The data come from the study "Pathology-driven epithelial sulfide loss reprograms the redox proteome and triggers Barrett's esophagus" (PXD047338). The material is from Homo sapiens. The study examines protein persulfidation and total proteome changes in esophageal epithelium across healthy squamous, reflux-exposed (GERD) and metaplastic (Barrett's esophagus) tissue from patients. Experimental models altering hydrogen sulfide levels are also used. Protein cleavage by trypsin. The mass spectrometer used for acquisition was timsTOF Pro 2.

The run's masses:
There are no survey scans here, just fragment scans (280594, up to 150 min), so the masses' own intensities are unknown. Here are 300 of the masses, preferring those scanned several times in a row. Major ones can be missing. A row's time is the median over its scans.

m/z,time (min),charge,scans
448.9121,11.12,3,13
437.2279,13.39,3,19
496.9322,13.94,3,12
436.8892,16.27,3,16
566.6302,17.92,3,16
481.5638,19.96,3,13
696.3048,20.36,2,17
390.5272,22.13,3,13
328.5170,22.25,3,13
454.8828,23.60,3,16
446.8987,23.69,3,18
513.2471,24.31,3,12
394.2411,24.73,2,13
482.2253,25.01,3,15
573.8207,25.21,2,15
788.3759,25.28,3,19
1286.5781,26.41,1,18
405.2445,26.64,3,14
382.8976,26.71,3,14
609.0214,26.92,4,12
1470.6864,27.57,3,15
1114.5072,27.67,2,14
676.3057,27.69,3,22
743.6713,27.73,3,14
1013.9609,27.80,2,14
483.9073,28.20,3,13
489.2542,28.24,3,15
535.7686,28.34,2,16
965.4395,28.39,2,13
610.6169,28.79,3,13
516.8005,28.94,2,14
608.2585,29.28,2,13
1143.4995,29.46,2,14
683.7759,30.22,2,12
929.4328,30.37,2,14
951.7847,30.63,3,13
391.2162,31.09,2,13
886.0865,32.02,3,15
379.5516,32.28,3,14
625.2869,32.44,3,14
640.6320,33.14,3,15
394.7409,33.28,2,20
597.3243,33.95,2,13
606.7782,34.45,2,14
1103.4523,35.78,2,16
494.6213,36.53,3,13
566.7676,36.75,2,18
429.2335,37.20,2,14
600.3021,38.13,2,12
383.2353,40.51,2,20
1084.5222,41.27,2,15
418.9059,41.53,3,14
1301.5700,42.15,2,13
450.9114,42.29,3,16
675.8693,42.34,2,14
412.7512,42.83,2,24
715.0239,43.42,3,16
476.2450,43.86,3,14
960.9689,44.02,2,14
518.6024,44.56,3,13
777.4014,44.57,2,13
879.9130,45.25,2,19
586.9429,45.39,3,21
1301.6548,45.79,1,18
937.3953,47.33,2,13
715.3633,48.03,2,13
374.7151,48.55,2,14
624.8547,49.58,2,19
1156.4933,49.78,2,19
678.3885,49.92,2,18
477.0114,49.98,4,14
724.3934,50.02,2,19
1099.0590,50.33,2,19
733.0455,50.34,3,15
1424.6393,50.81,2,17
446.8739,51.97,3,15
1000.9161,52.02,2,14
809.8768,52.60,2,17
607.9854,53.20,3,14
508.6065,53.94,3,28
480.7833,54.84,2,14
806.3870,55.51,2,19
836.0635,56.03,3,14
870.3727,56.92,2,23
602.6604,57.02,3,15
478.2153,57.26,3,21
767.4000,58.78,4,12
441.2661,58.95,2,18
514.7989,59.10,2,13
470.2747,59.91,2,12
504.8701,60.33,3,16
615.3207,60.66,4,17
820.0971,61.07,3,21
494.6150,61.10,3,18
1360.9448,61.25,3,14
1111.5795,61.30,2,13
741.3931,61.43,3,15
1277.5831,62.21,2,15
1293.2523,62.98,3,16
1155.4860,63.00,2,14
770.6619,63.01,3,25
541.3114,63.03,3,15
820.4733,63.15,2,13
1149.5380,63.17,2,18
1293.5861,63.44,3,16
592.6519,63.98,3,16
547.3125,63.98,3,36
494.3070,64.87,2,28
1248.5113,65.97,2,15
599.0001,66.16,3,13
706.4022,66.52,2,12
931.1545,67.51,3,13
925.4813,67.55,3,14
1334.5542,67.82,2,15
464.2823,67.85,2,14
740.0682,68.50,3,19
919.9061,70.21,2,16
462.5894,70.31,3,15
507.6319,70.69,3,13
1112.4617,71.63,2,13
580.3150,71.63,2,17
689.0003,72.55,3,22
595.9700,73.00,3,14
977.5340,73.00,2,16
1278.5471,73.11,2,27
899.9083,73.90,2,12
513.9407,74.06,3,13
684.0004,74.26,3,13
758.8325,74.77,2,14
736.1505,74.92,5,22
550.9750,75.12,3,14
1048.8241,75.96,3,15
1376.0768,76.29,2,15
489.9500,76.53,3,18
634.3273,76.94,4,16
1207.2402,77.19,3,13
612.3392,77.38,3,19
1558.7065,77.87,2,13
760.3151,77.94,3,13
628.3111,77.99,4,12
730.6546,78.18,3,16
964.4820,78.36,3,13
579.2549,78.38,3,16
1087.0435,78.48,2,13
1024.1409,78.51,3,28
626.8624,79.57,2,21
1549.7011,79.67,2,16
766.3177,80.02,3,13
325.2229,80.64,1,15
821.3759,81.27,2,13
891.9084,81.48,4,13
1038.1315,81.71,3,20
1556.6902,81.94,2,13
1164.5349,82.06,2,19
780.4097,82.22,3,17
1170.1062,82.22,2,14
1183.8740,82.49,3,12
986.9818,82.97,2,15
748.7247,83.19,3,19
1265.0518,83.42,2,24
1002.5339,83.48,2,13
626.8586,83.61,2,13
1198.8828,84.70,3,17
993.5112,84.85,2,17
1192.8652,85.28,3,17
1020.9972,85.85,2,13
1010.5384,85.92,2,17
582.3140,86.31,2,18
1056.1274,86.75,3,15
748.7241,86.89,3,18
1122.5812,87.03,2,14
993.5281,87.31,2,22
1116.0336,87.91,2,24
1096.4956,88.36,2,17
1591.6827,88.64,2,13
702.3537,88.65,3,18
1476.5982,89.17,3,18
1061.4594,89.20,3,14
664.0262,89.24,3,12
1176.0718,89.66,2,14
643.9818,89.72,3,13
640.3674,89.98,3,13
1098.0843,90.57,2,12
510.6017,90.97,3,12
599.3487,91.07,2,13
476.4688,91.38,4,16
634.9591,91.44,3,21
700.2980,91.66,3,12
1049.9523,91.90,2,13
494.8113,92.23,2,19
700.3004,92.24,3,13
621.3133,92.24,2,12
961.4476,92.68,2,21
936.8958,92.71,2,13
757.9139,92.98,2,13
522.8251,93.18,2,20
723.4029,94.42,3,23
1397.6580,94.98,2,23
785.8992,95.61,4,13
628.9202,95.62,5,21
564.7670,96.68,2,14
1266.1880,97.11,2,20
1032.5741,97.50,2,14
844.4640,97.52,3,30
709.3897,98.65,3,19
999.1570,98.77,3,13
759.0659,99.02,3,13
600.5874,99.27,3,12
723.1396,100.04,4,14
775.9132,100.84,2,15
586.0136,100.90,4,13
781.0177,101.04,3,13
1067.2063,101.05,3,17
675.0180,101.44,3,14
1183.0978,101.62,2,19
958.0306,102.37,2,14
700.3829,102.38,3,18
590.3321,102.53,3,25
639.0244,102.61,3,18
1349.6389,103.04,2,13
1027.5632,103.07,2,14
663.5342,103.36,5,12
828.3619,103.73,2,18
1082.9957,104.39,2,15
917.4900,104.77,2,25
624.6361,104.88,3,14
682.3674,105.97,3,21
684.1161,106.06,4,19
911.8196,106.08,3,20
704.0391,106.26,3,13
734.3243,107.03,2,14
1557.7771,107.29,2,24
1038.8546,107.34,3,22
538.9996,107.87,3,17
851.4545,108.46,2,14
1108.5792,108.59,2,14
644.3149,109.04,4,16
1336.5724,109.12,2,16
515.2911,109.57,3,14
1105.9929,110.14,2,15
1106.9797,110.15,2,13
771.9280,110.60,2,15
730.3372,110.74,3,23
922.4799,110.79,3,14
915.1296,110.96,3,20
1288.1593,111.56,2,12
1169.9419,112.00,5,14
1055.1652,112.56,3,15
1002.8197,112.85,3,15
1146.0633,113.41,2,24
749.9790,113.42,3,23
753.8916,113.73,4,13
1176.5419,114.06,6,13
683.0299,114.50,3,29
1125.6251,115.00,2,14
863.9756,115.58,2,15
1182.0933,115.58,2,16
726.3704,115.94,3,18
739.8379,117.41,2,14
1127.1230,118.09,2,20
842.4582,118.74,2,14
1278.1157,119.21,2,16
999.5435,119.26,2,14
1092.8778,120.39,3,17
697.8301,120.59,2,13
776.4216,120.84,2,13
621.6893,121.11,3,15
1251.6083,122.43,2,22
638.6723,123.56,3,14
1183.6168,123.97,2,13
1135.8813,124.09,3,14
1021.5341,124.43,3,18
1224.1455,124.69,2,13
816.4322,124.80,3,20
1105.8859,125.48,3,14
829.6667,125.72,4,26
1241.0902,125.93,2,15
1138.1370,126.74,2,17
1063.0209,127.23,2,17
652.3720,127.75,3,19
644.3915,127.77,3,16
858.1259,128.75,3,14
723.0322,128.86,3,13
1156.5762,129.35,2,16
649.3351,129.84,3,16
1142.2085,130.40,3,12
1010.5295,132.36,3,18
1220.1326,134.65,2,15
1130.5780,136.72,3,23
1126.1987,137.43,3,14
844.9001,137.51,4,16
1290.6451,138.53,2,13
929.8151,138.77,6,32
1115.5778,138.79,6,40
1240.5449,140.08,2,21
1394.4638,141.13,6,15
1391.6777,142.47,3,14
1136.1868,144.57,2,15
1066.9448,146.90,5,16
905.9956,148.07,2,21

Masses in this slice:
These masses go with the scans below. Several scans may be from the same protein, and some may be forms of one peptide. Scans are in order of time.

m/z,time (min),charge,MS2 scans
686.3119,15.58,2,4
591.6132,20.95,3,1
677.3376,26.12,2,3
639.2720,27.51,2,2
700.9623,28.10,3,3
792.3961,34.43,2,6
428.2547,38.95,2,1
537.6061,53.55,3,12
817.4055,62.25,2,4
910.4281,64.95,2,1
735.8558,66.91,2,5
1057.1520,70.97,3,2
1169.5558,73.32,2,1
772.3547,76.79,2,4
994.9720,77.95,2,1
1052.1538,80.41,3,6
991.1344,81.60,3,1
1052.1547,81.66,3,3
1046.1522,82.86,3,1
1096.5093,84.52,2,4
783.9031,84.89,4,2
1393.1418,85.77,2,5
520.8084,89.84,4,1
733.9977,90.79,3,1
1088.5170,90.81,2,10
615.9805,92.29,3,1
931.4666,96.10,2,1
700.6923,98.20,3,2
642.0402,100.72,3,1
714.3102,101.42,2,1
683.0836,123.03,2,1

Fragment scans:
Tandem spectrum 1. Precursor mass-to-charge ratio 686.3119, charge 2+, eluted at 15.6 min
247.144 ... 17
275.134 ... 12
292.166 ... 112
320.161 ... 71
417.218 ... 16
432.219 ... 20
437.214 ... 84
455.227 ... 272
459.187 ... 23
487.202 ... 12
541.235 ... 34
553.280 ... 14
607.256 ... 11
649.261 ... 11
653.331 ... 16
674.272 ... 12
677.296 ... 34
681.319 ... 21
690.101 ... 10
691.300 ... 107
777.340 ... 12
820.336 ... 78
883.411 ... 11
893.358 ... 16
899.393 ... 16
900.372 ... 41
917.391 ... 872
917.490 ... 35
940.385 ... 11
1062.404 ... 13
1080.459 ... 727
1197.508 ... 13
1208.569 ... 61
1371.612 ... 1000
Fragment annotation:
* 432.219 = y3
* 691.300 = y6
* 820.336 = y7
* 917.391 = y8
* 1080.459 = y9
* 1208.569 = y10
* 292.166 = b2
* 455.227 = b3
* 681.319 = b5
* 1197.508 = b10
* 674.272 = y6-NH3
* 899.393 = y8-H2O
* 900.372 = y8-NH3
* 275.134 = b2-NH3
* 437.214 = b3-H2O
* 653.331 = a5
* 677.296 = p-H2O++
* 1371.612 = p
Peptide candidates:
#1 YKYPEGSDQER (very high, 99%)

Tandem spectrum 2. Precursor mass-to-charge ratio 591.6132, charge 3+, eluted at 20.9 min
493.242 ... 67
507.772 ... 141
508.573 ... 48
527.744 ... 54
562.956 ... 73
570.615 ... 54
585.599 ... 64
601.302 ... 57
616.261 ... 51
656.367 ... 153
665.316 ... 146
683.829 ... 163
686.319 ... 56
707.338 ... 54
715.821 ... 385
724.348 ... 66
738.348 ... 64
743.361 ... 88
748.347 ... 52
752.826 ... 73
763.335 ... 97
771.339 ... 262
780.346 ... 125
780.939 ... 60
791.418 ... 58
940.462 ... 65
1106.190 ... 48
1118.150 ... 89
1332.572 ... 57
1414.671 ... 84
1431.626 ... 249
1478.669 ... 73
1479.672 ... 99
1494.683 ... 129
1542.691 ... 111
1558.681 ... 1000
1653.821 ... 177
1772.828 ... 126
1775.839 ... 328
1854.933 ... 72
Fragment annotation:
* 665.316 = y5
* 940.462 = y7
* 527.744 = y8++
* 715.821 = y11++
* 1558.681 = y12
* 1479.672 = b12
* 1494.683 = y12-CH4SO
* 771.339 = y12-NH3++
* 585.599 = p-H2O+++
Peptide candidates:
#1 TLQTM(+15.99)QNFQKENM(+15.99)K (high, 90%)

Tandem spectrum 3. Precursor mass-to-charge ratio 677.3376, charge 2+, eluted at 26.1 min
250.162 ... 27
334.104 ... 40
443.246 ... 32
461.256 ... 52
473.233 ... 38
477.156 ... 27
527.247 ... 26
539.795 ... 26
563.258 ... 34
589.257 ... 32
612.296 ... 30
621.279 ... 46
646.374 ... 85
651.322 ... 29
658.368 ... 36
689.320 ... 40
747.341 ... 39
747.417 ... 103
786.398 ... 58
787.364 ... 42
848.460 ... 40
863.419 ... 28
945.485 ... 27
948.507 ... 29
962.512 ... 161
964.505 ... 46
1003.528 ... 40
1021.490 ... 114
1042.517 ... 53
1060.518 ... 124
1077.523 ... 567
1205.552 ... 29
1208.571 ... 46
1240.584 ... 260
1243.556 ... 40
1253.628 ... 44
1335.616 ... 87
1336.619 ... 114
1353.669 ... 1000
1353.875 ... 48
Fragment annotation:
* 461.256 = y3
* 646.374 = y5
* 747.417 = y6
* 848.460 = y7
* 962.512 = y8
* 1077.523 = y9
* 1240.584 = y10
* 1021.490 = b9
* 945.485 = y8-NH3
* 1060.518 = y9-NH3
* 612.296 = y10-NH3++
* 589.257 = b5-H2O
* 747.341 = b7-H2O
Peptide candidates:
#1 LYDNTTGKQWK (very high, 99%)

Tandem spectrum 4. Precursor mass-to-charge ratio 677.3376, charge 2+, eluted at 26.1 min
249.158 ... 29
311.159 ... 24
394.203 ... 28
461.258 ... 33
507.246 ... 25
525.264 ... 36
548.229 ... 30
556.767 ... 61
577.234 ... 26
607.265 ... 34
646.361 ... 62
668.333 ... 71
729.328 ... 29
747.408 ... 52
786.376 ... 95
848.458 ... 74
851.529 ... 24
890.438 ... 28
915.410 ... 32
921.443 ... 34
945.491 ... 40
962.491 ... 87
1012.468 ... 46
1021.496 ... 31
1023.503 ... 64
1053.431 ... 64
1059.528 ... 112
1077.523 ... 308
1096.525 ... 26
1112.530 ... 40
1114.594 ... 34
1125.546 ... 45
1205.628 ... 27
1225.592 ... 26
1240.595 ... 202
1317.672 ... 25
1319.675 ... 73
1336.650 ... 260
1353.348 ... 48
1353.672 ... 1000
Same precursor as scan 3 and at about the same time. Shared peaks include that scan's b9, y5, y6, y7, y8, y9 and y10.
Fragment annotation:
* 646.361 = y5
* 747.408 = y6
* 848.458 = y7
* 962.491 = y8
* 1077.523 = y9
* 1240.595 = y10
* 607.265 = b5
* 1021.496 = b9
* 945.491 = y8-NH3
* 1059.528 = y9-H2O
* 249.158 = a2
* 668.333 = p-H2O++
* 1353.672 = p
Peptide candidates:
#1 LYDNTTGKQWK (very high, 99%)

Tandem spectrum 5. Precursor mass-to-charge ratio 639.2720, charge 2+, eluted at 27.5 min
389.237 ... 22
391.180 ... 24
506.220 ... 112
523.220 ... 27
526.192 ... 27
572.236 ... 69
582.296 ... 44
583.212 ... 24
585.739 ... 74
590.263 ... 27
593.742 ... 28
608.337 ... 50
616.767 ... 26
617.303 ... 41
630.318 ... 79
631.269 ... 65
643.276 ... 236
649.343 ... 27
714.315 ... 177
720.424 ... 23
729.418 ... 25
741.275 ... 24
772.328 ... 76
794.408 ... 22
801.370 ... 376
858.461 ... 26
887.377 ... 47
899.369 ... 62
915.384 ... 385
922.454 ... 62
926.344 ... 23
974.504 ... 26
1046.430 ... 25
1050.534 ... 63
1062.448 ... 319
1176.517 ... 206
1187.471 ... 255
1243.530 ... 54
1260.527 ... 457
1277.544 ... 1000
Fragment annotation:
* 506.220 = y4
* 643.276 = y5
* 714.315 = y6
* 915.384 = y8
* 1062.448 = y9
* 1176.517 = y10
* 772.328 = b7
* 887.377 = b8
* 523.220 = y9-NH3++
* 1277.544 = p
Peptide candidates:
#1 TNFNSAHDTDR (very high, 99%)

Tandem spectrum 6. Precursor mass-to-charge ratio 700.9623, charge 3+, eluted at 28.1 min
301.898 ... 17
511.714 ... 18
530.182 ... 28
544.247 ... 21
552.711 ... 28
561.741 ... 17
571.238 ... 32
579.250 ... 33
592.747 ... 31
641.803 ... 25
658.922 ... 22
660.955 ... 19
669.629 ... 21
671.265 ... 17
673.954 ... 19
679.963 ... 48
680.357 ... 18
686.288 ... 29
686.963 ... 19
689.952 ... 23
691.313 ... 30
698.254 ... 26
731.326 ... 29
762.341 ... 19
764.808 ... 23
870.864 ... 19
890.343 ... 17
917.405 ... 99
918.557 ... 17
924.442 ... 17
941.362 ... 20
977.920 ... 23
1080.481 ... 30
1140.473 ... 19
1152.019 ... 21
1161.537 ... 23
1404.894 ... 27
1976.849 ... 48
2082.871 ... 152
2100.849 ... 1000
Fragment annotation:
* 691.313 = y6
* 941.362 = y8
* 552.711 = y9++
* 762.341 = y12++
* 890.343 = b15-H2O++
Peptide candidates:
#1 M(+15.99)DVTDKYKYPEGSDQER and an aluminium ion in place of three protons (+23.958 Da), position not fixed by the fragments (low, 40%)

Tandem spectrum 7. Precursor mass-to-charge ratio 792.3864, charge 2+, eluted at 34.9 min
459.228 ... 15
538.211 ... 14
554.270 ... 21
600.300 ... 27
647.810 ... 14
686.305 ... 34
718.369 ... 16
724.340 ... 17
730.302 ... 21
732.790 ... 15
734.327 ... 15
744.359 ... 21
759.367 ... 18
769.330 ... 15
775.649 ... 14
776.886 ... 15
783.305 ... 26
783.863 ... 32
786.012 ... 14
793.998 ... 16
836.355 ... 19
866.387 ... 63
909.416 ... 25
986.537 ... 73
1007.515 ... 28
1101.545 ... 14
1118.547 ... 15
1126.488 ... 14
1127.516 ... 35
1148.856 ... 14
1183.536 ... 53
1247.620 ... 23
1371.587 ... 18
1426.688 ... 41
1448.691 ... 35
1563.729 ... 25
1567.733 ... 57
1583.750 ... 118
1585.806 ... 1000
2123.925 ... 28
Fragment annotation:
* 769.330 = y7
* 866.387 = y8
* 1126.488 = y10
* 1183.536 = y11
* 1371.587 = y13
* 686.305 = y13++
* 718.369 = b7
* 1118.547 = b11
* 783.863 = p-NH3++
* 1583.750 = p
Peptide candidates:
#1 IVSTGPYPSESAM(+15.99)TK (moderate, 80%)

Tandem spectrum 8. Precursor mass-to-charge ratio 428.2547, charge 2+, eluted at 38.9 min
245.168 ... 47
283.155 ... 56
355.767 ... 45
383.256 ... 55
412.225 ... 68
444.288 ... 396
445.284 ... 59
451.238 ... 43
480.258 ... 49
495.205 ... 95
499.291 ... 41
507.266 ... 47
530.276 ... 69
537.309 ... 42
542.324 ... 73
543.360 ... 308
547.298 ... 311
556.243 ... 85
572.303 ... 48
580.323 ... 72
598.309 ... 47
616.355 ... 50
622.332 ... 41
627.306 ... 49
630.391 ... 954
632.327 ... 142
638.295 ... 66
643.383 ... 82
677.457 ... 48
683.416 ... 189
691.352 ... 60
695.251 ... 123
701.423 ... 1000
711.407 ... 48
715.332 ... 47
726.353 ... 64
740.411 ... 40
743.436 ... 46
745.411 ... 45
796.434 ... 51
Fragment annotation:
* 444.288 = y4
* 543.360 = y5
* 630.391 = y6
* 701.423 = y7
* 412.225 = b5
* 683.416 = y7-H2O
Peptide candidates:
#1 GPASVIGVR (very high, 99%)

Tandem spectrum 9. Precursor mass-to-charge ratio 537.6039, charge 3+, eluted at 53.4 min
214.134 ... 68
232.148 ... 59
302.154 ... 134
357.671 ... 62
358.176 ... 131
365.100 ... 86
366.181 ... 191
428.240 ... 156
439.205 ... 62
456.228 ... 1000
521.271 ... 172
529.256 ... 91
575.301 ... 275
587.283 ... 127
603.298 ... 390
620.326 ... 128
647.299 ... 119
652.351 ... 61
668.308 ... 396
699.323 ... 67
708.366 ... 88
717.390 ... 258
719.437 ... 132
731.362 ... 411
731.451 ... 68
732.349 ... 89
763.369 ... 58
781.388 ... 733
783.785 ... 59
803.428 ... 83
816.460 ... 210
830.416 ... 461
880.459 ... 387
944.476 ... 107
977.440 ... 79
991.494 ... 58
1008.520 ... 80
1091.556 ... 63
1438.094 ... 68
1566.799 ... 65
Fragment annotation:
* 521.271 = y4
* 668.308 = y5
* 781.388 = y6
* 880.459 = y7
* 1008.520 = y8
* 214.134 = b2
* 456.228 = b4
* 603.298 = b5
* 302.154 = b5++
* 731.362 = b6
* 366.181 = b6++
* 830.416 = b7
* 717.390 = y6-CH4SO
* 816.460 = y7-CH4SO
* 991.494 = y8-NH3
* 439.205 = b4-NH3
* 357.671 = b6-NH3++
* 575.301 = a5
Peptide candidates:
#1 RGQNFQVLM(+15.99)IM(+15.99)NK (very high, 99%)

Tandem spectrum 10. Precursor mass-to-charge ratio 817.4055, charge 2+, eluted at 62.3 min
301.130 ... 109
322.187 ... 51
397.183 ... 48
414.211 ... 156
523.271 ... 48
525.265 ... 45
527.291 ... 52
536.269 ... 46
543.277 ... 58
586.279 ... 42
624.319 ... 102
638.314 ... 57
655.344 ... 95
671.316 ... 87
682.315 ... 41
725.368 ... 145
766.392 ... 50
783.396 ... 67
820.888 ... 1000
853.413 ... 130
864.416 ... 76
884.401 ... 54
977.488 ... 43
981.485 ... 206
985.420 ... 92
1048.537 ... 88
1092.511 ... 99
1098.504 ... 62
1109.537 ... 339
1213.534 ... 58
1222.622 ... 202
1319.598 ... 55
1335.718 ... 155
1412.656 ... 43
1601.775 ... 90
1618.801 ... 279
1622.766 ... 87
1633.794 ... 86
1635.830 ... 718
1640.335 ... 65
Fragment annotation:
* 536.269 = y4
* 864.416 = y7
* 977.488 = y8
* 1048.537 = y9
* 586.279 = b6
* 1633.794 = p
Peptide candidates:
#1 GQATDIAIQAEEIM(+15.99)K (high, 90%)

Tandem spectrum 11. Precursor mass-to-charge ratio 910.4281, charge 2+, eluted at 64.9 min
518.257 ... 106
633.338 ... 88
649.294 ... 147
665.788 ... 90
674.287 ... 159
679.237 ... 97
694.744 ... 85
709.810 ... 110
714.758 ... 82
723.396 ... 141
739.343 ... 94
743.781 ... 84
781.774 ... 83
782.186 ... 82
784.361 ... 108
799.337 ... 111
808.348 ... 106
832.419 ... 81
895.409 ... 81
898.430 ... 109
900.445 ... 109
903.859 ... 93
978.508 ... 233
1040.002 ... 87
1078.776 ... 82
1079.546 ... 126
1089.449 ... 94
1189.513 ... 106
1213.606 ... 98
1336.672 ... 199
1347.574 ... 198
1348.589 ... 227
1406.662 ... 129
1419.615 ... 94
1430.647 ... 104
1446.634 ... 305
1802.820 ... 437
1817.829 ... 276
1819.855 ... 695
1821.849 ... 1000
Fragment annotation:
* 1189.513 = y12
* 518.257 = b5
* 832.419 = b8
* 1347.574 = b13
* 1446.634 = b14
* 1348.589 = b13 iso1
Peptide candidates:
#1 VLSAM(+15.99)INSNDDNGVLAGN (high, 85%)

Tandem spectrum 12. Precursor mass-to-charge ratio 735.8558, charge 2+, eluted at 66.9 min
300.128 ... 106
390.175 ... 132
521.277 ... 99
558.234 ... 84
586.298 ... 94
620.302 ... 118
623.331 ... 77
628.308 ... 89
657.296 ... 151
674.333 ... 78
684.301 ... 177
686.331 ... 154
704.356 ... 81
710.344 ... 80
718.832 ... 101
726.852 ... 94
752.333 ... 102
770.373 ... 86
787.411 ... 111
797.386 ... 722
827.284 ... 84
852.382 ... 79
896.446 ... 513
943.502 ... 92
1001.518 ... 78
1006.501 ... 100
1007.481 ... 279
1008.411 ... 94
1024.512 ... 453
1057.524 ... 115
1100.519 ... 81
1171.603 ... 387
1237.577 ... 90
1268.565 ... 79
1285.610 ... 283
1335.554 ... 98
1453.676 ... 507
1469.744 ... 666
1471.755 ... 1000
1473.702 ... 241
Fragment annotation:
* 521.277 = y4
* 684.301 = y5
* 797.386 = y6
* 896.446 = y7
* 1024.512 = y8
* 1171.603 = y9
* 586.298 = y9++
* 1285.610 = y10
* 300.128 = b3
* 674.333 = b6
* 787.411 = b7
* 620.302 = y5-CH4SO
* 1007.481 = y8-NH3
* 558.234 = b5-NH3
* 657.296 = b6-NH3
* 770.373 = b7-NH3
* 726.852 = p-H2O++
* 390.175 = internal-QNF
Peptide candidates:
#1 GQNFQVLM(+31.99)IM(+15.99)NK (high, 90%)

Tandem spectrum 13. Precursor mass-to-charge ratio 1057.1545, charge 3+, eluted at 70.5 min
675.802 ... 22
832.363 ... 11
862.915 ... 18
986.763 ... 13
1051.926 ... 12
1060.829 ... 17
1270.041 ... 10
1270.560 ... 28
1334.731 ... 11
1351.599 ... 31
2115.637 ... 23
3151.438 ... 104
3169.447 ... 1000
Fragment annotation:
* 1270.041 = y24++
* 1351.599 = y12-NH3
* 675.802 = y12-H2O++
* 3169.447 = p
Peptide candidates:
#1 VLSAM(+15.99)INSNDDNGVLAGNW(+15.99)SGTYTGGRDPR (very low, 35%)

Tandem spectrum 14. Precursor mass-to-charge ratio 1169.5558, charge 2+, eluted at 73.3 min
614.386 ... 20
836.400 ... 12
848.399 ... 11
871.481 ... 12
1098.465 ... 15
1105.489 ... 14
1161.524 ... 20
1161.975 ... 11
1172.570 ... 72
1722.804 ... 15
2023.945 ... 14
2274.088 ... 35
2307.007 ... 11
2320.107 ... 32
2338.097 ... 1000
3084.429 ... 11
Fragment annotation:
* 614.386 = y6
* 871.481 = y8
* 2338.097 = p
Peptide candidates:
#1 PFAATSSM(+15.99)GLETEEQEPSIIGK (low, 55%)

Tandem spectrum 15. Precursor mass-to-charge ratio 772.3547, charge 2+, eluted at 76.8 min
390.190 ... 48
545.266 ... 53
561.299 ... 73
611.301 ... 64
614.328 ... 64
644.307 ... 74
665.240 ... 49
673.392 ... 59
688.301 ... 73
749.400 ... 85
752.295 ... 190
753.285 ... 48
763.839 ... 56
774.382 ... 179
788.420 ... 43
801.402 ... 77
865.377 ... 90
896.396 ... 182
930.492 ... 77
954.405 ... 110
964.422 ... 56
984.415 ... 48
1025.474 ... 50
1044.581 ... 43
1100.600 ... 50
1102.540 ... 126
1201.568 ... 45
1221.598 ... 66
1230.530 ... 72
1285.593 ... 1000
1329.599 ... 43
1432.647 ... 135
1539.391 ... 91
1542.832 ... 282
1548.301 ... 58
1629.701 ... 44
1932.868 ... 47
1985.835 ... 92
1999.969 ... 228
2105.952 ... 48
Fragment annotation:
* 561.299 = y5
* 954.405 = y8
* 1230.530 = y10
* 1329.599 = y11
* 763.839 = p-NH3++
Peptide candidates:
#1 VDVEFDYDGPLM(+15.99)K (high, 90%)

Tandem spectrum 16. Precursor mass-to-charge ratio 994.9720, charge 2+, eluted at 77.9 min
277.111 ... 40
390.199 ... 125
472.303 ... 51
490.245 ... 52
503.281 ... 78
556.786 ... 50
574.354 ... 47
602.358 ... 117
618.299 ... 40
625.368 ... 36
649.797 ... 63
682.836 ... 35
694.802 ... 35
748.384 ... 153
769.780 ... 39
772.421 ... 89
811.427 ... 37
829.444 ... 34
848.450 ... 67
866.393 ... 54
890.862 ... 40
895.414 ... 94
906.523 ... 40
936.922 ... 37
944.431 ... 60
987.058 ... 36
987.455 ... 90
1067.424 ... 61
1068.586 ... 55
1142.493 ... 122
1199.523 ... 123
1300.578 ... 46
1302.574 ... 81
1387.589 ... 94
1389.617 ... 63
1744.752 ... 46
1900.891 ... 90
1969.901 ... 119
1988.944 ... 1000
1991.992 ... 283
Fragment annotation:
* 866.393 = y8
* 1142.493 = y10
* 1199.523 = y11
* 1300.578 = y12
* 1387.589 = y13
* 390.199 = b3
* 503.281 = b4
* 602.358 = b5
* 772.421 = b7-H2O
* 829.444 = b8-H2O
* 574.354 = a5
* 1988.944 = p
Peptide candidates:
#1 LEFIVSTGP(+15.99)YPSESAM(+15.99)TK (very low, 35%)

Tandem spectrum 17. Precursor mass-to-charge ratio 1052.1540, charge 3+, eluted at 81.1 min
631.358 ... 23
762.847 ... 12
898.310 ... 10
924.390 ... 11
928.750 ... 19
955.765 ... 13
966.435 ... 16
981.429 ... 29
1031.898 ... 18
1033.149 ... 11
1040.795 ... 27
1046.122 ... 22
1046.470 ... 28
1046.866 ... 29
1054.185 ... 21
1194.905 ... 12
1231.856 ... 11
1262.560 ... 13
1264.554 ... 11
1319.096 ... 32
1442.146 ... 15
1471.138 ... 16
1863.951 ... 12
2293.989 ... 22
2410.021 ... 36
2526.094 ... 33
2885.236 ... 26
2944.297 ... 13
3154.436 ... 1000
Fragment annotation:
* 762.847 = y14++
* 1262.560 = y24++
* 1319.096 = y25++
* 631.358 = b6
* 1442.146 = b28++
* 1046.470 = p-NH3+++
* 3154.436 = p
Peptide candidates:
#1 VLSAM(+15.99)INSNDDNGVLAGN(+0.98)WSGTYTGGRDPR (very low, 30%)
#2 VLSAM(+15.99)INSNDDN(+0.98)GVLAGNWSGTYTGGRDPR (very low, 5%)

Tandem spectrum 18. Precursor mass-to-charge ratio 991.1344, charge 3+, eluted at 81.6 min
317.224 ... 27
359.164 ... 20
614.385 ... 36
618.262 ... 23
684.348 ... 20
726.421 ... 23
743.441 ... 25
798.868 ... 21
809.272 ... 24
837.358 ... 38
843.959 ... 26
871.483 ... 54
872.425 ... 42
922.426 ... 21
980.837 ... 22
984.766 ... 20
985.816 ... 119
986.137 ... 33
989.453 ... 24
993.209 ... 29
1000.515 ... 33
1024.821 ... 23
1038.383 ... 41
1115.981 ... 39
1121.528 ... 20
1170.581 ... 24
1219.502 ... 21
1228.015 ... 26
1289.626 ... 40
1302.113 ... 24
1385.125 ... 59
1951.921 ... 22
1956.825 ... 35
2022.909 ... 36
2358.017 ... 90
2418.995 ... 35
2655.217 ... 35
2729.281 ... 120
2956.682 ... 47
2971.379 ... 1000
Fragment annotation:
* 317.224 = y3
* 614.385 = y6
* 743.441 = y7
* 871.483 = y8
* 1000.515 = y9
* 1951.921 = y18
* 1121.528 = b10
* 2358.017 = b21
* 2655.217 = b24
* 2971.379 = p
Peptide candidates:
#1 LKPNT(+79.97)PFAATSSM(+15.99)GLETEEQEPSIIGK (moderate, 70%)

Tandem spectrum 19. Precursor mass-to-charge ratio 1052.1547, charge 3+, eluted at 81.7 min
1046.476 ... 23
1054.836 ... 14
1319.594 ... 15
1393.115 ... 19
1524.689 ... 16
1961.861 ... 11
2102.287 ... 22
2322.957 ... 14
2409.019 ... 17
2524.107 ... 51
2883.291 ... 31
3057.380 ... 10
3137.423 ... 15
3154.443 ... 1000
Fragment annotation:
* 1524.689 = y14
* 2524.107 = y24
* 2883.291 = b28
* 1046.476 = p-NH3+++
* 3154.443 = p
Peptide candidates:
#1 VLSAM(+15.99)INSNDDNGVLAGN(+0.98)WSGTYTGGRDPR (very low, 20%)
#2 VLSAM(+15.99)INSNDDN(+0.98)GVLAGNWSGTYTGGRDPR (very low, 10%)

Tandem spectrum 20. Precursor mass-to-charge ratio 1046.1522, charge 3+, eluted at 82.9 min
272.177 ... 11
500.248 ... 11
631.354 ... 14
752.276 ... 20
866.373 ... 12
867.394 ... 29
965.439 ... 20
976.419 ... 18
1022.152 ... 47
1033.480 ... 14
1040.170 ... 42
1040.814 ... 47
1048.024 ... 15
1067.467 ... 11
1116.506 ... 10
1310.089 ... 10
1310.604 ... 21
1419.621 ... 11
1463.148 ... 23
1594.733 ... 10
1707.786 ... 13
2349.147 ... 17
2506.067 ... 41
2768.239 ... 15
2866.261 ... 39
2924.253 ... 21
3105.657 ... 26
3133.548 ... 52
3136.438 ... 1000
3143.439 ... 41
Fragment annotation:
* 272.177 = y2
* 1594.733 = y15
* 1707.786 = y16
* 2506.067 = y24
* 1310.089 = y25++
* 2924.253 = y28
* 631.354 = b6
* 500.248 = b5-H2O
* 3136.438 = p
Peptide candidates:
#1 VLSAM(+15.99)INSNDDN(-17.03)GVLAGNWSGTYTGGRDPR (very low, 10%)
#2 VLSAM(+15.99)INSN(-17.03)DDNGVLAGNWSGTYTGGRDPR (very low, 10%)
#3 VLSAM(+15.99)IN(-17.03)SNDDNGVLAGNWSGTYTGGRDPR (very low, 10%)

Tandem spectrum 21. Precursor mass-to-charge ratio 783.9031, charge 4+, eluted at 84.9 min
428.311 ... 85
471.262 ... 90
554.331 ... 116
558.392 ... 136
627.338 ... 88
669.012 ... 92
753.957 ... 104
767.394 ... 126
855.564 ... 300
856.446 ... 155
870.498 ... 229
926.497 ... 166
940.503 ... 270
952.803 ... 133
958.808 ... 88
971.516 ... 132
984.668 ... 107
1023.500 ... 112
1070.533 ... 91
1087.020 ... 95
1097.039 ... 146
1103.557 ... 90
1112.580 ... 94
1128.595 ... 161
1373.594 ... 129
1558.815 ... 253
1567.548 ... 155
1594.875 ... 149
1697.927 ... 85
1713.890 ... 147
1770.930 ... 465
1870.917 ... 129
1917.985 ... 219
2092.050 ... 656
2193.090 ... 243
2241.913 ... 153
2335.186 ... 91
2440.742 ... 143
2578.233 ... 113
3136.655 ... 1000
Fragment annotation:
* 558.392 = y5
* 855.564 = y8
* 1770.930 = y16
* 1917.985 = y17
* 669.012 = y18+++
* 2092.050 = y19
* 2193.090 = y20
* 1097.039 = y20++
* 2335.186 = y22
* 554.331 = b5
* 1128.595 = b11
Peptide candidates:
#1 LKPNTPFAATSSM(+15.99)GLETEEQEPSIIGKLK (high, 90%)

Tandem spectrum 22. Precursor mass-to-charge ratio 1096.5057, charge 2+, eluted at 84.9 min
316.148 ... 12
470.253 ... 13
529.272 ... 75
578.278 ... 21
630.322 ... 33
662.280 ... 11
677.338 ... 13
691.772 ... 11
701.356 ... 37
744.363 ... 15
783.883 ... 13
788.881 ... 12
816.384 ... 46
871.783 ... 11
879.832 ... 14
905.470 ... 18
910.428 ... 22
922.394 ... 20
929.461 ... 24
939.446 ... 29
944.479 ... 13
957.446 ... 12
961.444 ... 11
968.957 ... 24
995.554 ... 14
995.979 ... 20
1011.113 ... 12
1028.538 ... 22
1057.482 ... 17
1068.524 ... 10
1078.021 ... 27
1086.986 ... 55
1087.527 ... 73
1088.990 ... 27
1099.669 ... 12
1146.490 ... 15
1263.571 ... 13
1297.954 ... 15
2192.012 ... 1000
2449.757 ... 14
Fragment annotation:
* 529.272 = y4
* 630.322 = y5
* 701.356 = y6
* 816.384 = y7
* 929.461 = y8
* 1028.538 = y9
* 910.428 = y16++
* 316.148 = b3
* 1263.571 = b12
* 1146.490 = b11-H2O
* 1087.527 = p-H2O++
* 2192.012 = p
Peptide candidates:
#1 SDLGPSYGGW(+15.99)QVLDATPQER (very low, 35%)

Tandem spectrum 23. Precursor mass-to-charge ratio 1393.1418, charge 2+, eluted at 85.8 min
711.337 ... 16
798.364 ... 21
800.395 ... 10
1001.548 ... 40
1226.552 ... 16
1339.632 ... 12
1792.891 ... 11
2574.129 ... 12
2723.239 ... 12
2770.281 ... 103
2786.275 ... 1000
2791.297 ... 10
Fragment annotation:
* 711.337 = y7
* 798.364 = y8
* 1226.552 = y12
* 1339.632 = y13
Peptide candidates:
#1 VLSAM(+15.99)INSNDDNGVLAGNWSGTYTGGR (low, 60%)

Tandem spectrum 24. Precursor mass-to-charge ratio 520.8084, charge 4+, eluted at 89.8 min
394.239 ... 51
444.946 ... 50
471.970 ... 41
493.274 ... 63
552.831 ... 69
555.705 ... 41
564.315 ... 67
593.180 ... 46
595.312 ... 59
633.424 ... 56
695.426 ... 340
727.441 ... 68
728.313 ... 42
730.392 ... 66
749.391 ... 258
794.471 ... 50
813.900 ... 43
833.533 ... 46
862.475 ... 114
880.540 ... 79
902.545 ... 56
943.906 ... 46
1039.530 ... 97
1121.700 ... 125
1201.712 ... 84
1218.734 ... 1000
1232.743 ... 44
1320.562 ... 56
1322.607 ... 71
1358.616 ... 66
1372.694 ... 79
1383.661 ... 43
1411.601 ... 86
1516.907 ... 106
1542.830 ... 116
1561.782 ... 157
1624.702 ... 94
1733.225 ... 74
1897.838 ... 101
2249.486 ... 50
Fragment annotation:
* 880.540 = y7
* 1121.700 = y9
* 1218.734 = y10
* 1516.907 = y13
* 794.471 = y14++
* 493.274 = b6
* 564.315 = b7
* 749.391 = b9
* 862.475 = b10
* 552.831 = y9-NH3++
* 1201.712 = y10-NH3
Peptide candidates:
#1 APGPGLAQGLPQLHSLVLRR (high, 90%)

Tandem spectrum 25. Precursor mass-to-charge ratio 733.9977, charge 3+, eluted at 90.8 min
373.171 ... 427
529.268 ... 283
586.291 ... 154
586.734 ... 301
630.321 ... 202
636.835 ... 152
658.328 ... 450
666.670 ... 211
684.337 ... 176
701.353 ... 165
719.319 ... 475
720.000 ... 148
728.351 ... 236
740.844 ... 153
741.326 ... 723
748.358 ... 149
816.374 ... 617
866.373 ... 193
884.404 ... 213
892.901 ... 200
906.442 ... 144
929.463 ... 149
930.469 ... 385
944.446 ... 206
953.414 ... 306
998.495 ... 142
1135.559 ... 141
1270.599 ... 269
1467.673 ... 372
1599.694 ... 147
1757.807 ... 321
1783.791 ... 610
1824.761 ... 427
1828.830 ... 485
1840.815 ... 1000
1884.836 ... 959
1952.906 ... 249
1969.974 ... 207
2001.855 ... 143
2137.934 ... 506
Fragment annotation:
* 529.268 = y4
* 630.321 = y5
* 701.353 = y6
* 953.414 = y8
* 740.844 = y13++
* 1884.836 = y17
* 373.171 = b4
* 684.337 = y6-NH3
Peptide candidates:
#1 SDLGPSYGGWQVLDATPQER plus an aluminium ion in place of three protons (+23.958 Da), site not determined (low, 40%)

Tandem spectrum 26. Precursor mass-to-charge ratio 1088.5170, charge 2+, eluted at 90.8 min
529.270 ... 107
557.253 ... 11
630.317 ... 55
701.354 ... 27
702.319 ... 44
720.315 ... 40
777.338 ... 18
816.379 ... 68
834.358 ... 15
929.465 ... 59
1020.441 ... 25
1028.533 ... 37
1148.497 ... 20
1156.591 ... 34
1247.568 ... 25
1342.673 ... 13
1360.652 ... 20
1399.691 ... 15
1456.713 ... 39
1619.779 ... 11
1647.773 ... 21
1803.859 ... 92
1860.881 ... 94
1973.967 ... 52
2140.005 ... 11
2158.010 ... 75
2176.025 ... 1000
Fragment annotation:
* 529.270 = y4
* 630.317 = y5
* 701.354 = y6
* 816.379 = y7
* 929.465 = y8
* 1028.533 = y9
* 1156.591 = y10
* 1342.673 = y11
* 1399.691 = y12
* 1456.713 = y13
* 1619.779 = y14
* 1803.859 = y16
* 1860.881 = y17
* 1973.967 = y18
* 557.253 = b6
* 720.315 = b7
* 777.338 = b8
* 834.358 = b9
* 1020.441 = b10
* 1148.497 = b11
* 1247.568 = b12
* 1360.652 = b13
* 1647.773 = b16
* 2176.025 = p
Peptide candidates:
#1 SDLGPSYGGWQVLDATPQER (very high, 99%)

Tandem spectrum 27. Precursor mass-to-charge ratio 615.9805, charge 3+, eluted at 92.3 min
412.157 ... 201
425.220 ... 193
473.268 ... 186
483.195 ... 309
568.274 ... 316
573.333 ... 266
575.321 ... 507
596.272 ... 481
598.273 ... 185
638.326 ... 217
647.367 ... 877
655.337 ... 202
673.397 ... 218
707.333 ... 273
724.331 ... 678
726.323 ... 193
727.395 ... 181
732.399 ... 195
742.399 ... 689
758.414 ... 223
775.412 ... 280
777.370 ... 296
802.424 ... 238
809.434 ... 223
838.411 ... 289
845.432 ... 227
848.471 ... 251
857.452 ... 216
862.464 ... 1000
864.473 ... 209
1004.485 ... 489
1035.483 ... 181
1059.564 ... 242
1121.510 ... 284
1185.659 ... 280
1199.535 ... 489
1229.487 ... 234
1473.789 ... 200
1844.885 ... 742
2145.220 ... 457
Fragment annotation:
* 647.367 = y7
* 862.464 = y9
* 412.157 = b3
* 483.195 = b4
* 596.272 = b5
* 724.331 = b6
* 573.333 = y6-NH3
* 758.414 = y8-NH3
* 845.432 = y9-NH3
Peptide candidates:
#1 YTM(+15.99)ALQIFSQGGISSVK (high, 90%)

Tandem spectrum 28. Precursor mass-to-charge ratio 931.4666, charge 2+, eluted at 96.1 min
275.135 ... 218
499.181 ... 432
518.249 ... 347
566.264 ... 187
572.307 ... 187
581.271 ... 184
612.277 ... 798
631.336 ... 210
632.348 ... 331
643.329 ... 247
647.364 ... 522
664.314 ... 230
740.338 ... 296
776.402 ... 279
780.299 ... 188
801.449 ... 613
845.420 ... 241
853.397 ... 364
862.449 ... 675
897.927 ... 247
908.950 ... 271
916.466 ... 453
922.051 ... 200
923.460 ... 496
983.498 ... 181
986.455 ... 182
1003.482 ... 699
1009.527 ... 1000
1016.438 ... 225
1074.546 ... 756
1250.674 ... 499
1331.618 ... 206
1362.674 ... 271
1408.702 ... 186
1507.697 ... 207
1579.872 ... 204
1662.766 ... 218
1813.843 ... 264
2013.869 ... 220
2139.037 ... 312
Fragment annotation:
* 647.364 = y7
* 862.449 = y9
* 1009.527 = y10
* 1250.674 = y12
* 499.181 = b4
* 612.277 = b5
* 740.338 = b6
* 853.397 = b7
* 845.420 = y9-NH3
Peptide candidates:
#1 YTM(+31.99)ALQIFSQGGISSVK (very low, 35%)

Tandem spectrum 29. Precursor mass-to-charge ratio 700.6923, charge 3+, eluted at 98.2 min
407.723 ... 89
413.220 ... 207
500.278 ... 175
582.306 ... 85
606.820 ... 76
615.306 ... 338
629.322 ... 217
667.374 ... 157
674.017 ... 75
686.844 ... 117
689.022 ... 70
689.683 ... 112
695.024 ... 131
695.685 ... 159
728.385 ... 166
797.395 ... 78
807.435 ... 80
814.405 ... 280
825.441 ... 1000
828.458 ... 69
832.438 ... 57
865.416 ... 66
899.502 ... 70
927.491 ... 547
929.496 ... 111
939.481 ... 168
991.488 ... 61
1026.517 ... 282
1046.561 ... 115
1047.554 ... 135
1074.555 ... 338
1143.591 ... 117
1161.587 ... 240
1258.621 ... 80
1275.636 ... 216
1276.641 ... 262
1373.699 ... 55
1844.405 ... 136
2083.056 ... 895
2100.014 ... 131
Fragment annotation:
* 500.278 = y4
* 615.306 = y5
* 728.385 = y6
* 825.441 = y7
* 413.220 = y7++
* 939.481 = y8
* 1026.517 = y9
* 667.374 = b6
* 814.405 = b7
* 927.491 = b8
* 1074.555 = b9
* 1161.587 = b10
* 1275.636 = b11
* 686.844 = b12++
* 865.416 = b15++
* 807.435 = y7-H2O
* 1143.591 = b10-H2O
* 1258.621 = b11-NH3
* 629.322 = b11-H2O++
* 1046.561 = a9
* 695.024 = p-NH3+++
* 1276.641 = b11 iso1
Peptide candidates:
#1 KPVN(+0.98)VQM(+15.99)LFSNPLDEPVR (moderate, 65%)
#2 KPVNVQ(+0.98)M(+15.99)LFSNPLDEPVR (very low, 30%)

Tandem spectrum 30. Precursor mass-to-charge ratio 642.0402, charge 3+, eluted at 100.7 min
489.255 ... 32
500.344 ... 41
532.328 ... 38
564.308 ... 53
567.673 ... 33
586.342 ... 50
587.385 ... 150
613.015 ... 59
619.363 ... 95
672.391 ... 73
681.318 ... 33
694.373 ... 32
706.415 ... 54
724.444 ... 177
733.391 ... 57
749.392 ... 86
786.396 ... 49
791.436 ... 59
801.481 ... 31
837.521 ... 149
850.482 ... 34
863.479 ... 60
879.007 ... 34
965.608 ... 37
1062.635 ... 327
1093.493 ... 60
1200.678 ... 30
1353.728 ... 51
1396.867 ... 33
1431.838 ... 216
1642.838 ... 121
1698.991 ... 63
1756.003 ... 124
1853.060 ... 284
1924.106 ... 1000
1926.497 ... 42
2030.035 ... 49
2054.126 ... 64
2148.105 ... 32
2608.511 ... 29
Compared with scan 24, this peptide measures about 156.11 Da lighter. Recurring here: scan 24's b7 and b9. Moved by the same mass: scan 24's y7 to 724.444 (y6 here), y9 to 965.608 (y8 here), y10 to 1062.635 (y9 here).
Fragment annotation:
* 587.385 = y5
* 724.444 = y6
* 837.521 = y7
* 965.608 = y8
* 1062.635 = y9
* 1431.838 = y13
* 801.481 = y15++
* 1698.991 = y16
* 1756.003 = y17
* 1853.060 = y18
* 564.308 = b7
* 749.392 = b9
* 1200.678 = b13
* 672.391 = y12-NH3++
* 1924.106 = p
Peptide candidates:
#1 APGPGLAQGLPQLHSLVLR (very high, 99%)

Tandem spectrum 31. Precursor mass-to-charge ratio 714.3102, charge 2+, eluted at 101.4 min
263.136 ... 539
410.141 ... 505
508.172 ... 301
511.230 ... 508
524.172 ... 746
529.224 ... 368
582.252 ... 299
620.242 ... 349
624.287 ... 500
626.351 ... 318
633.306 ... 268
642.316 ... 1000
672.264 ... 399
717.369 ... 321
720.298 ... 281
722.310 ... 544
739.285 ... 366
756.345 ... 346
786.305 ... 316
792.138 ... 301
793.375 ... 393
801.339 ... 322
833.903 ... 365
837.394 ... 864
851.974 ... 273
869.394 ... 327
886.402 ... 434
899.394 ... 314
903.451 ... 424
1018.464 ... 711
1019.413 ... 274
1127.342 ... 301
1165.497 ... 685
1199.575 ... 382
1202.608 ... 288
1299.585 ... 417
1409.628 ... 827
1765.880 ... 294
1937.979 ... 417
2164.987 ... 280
Fragment annotation:
* 263.136 = y2
* 672.264 = y5
* 786.305 = y6
* 899.394 = y7
* 529.224 = b5
* 642.316 = b6
* 756.345 = b7
* 1018.464 = b9
* 1165.497 = b10
* 722.310 = y6-CH4SO
* 624.287 = b6-H2O
* 886.402 = b8-NH3
Peptide candidates:
#1 EGDVQLNFDM(+15.99)PF (moderate, 75%)

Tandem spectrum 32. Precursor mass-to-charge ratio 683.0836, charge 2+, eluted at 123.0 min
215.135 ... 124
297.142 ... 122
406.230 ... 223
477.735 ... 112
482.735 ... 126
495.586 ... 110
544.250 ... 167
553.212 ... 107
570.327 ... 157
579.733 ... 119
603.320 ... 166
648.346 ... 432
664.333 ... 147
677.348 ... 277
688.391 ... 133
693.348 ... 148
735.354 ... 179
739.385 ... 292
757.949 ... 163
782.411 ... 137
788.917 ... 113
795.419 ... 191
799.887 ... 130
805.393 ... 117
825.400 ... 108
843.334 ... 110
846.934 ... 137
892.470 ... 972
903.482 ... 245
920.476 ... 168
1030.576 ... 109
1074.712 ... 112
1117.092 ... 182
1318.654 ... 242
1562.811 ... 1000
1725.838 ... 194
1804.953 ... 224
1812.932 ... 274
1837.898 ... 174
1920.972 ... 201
Fragment annotation: -
Peptide candidates: not identified

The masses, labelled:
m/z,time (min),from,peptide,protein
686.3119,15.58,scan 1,YKYPEGSDQER,TGM3
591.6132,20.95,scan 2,TLQTM(+15.99)QNFQKENM(+15.99)K,CHMP2B
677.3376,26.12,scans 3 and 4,LYDNTTGKQWK,TGM3
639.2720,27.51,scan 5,TNFNSAHDTDR,TGM3
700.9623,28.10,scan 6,"M(+15.99)DVTDKYKYPEGSDQER, carrying an aluminium ion in place of three protons (+23.958 Da) at an undetermined site (only a guess)","TGM3, if the peptide is right"
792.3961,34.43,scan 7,IVSTGPYPSESAM(+15.99)TK (uncertain),"TGM3, if the peptide is right"
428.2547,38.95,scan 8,GPASVIGVR,TGM3
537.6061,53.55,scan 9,RGQNFQVLM(+15.99)IM(+15.99)NK,TGM3
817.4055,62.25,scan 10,GQATDIAIQAEEIM(+15.99)K,CLPP
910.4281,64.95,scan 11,VLSAM(+15.99)INSNDDNGVLAGN,TGM3
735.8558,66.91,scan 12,GQNFQVLM(+31.99)IM(+15.99)NK,TGM3
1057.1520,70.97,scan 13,VLSAM(+15.99)INSNDDNGVLAGNW(+15.99)SGTYTGGRDPR (only a guess),"TGM3, if the peptide is right"
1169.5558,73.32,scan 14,PFAATSSM(+15.99)GLETEEQEPSIIGK (uncertain),"TGM3, if the peptide is right"
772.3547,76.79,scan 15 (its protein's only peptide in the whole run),VDVEFDYDGPLM(+15.99)K,ABAT (rests on one peptide)
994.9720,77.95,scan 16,LEFIVSTGP(+15.99)YPSESAM(+15.99)TK (only a guess),"TGM3, if the peptide is right"
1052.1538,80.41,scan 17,VLSAM(+15.99)INSNDDNGVLAGN(+0.98)WSGTYTGGRDPR (only a guess),"TGM3, if the peptide is right"
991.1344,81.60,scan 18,LKPNT(+79.97)PFAATSSM(+15.99)GLETEEQEPSIIGK (uncertain),"TGM3, if the peptide is right"
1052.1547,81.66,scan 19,VLSAM(+15.99)INSNDDNGVLAGN(+0.98)WSGTYTGGRDPR (only a guess),"TGM3, if the peptide is right"
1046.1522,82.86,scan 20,VLSAM(+15.99)INSNDDN(-17.03)GVLAGNWSGTYTGGRDPR (only a guess),"TGM3, if the peptide is right"
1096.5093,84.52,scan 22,SDLGPSYGGW(+15.99)QVLDATPQER (only a guess),"TGM3, if the peptide is right"
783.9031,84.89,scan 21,LKPNTPFAATSSM(+15.99)GLETEEQEPSIIGKLK,TGM3
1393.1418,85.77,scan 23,VLSAM(+15.99)INSNDDNGVLAGNWSGTYTGGR (uncertain),"TGM3, if the peptide is right"
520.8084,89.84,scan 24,APGPGLAQGLPQLHSLVLRR,LRRC47
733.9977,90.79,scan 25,"SDLGPSYGGWQVLDATPQER, carrying an aluminium ion in place of three protons (+23.958 Da) at an undetermined site (only a guess)","TGM3, if the peptide is right"
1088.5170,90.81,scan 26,SDLGPSYGGWQVLDATPQER,TGM3
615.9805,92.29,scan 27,YTM(+15.99)ALQIFSQGGISSVK,TGM3
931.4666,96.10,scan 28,YTM(+31.99)ALQIFSQGGISSVK (only a guess),"TGM3, if the peptide is right"
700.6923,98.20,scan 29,KPVN(+0.98)VQM(+15.99)LFSNPLDEPVR (site uncertain),TGM3
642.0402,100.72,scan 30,APGPGLAQGLPQLHSLVLR,LRRC47
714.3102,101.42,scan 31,EGDVQLNFDM(+15.99)PF (uncertain),"TGM3, if the peptide is right"
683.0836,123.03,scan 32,unknown,-

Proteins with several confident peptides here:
- Scans 1, 3, 4, 5, 8, 9, 11, 12, 21, 26, 27 and 29: 11 peptides of Protein-glutamine gamma-glutamyltransferase E (TGM3, Q08188). These scans cover residues 34-46, 111-127, 219-236, 295-305, 341-360, 368-376, 401-411, 440-450, 460-488 and 609-626 of its 693 residues. Scans 6, 7, 13, 14, 16, 17, 18, 19, 20, 22, 23, 25, 28 and 31 may belong here too.
- Scans 24 and 30: 2 peptides of Leucine-rich repeat-containing protein 47 (LRRC47, Q8N1G4). These scans cover residues 65-84 of its 583 residues.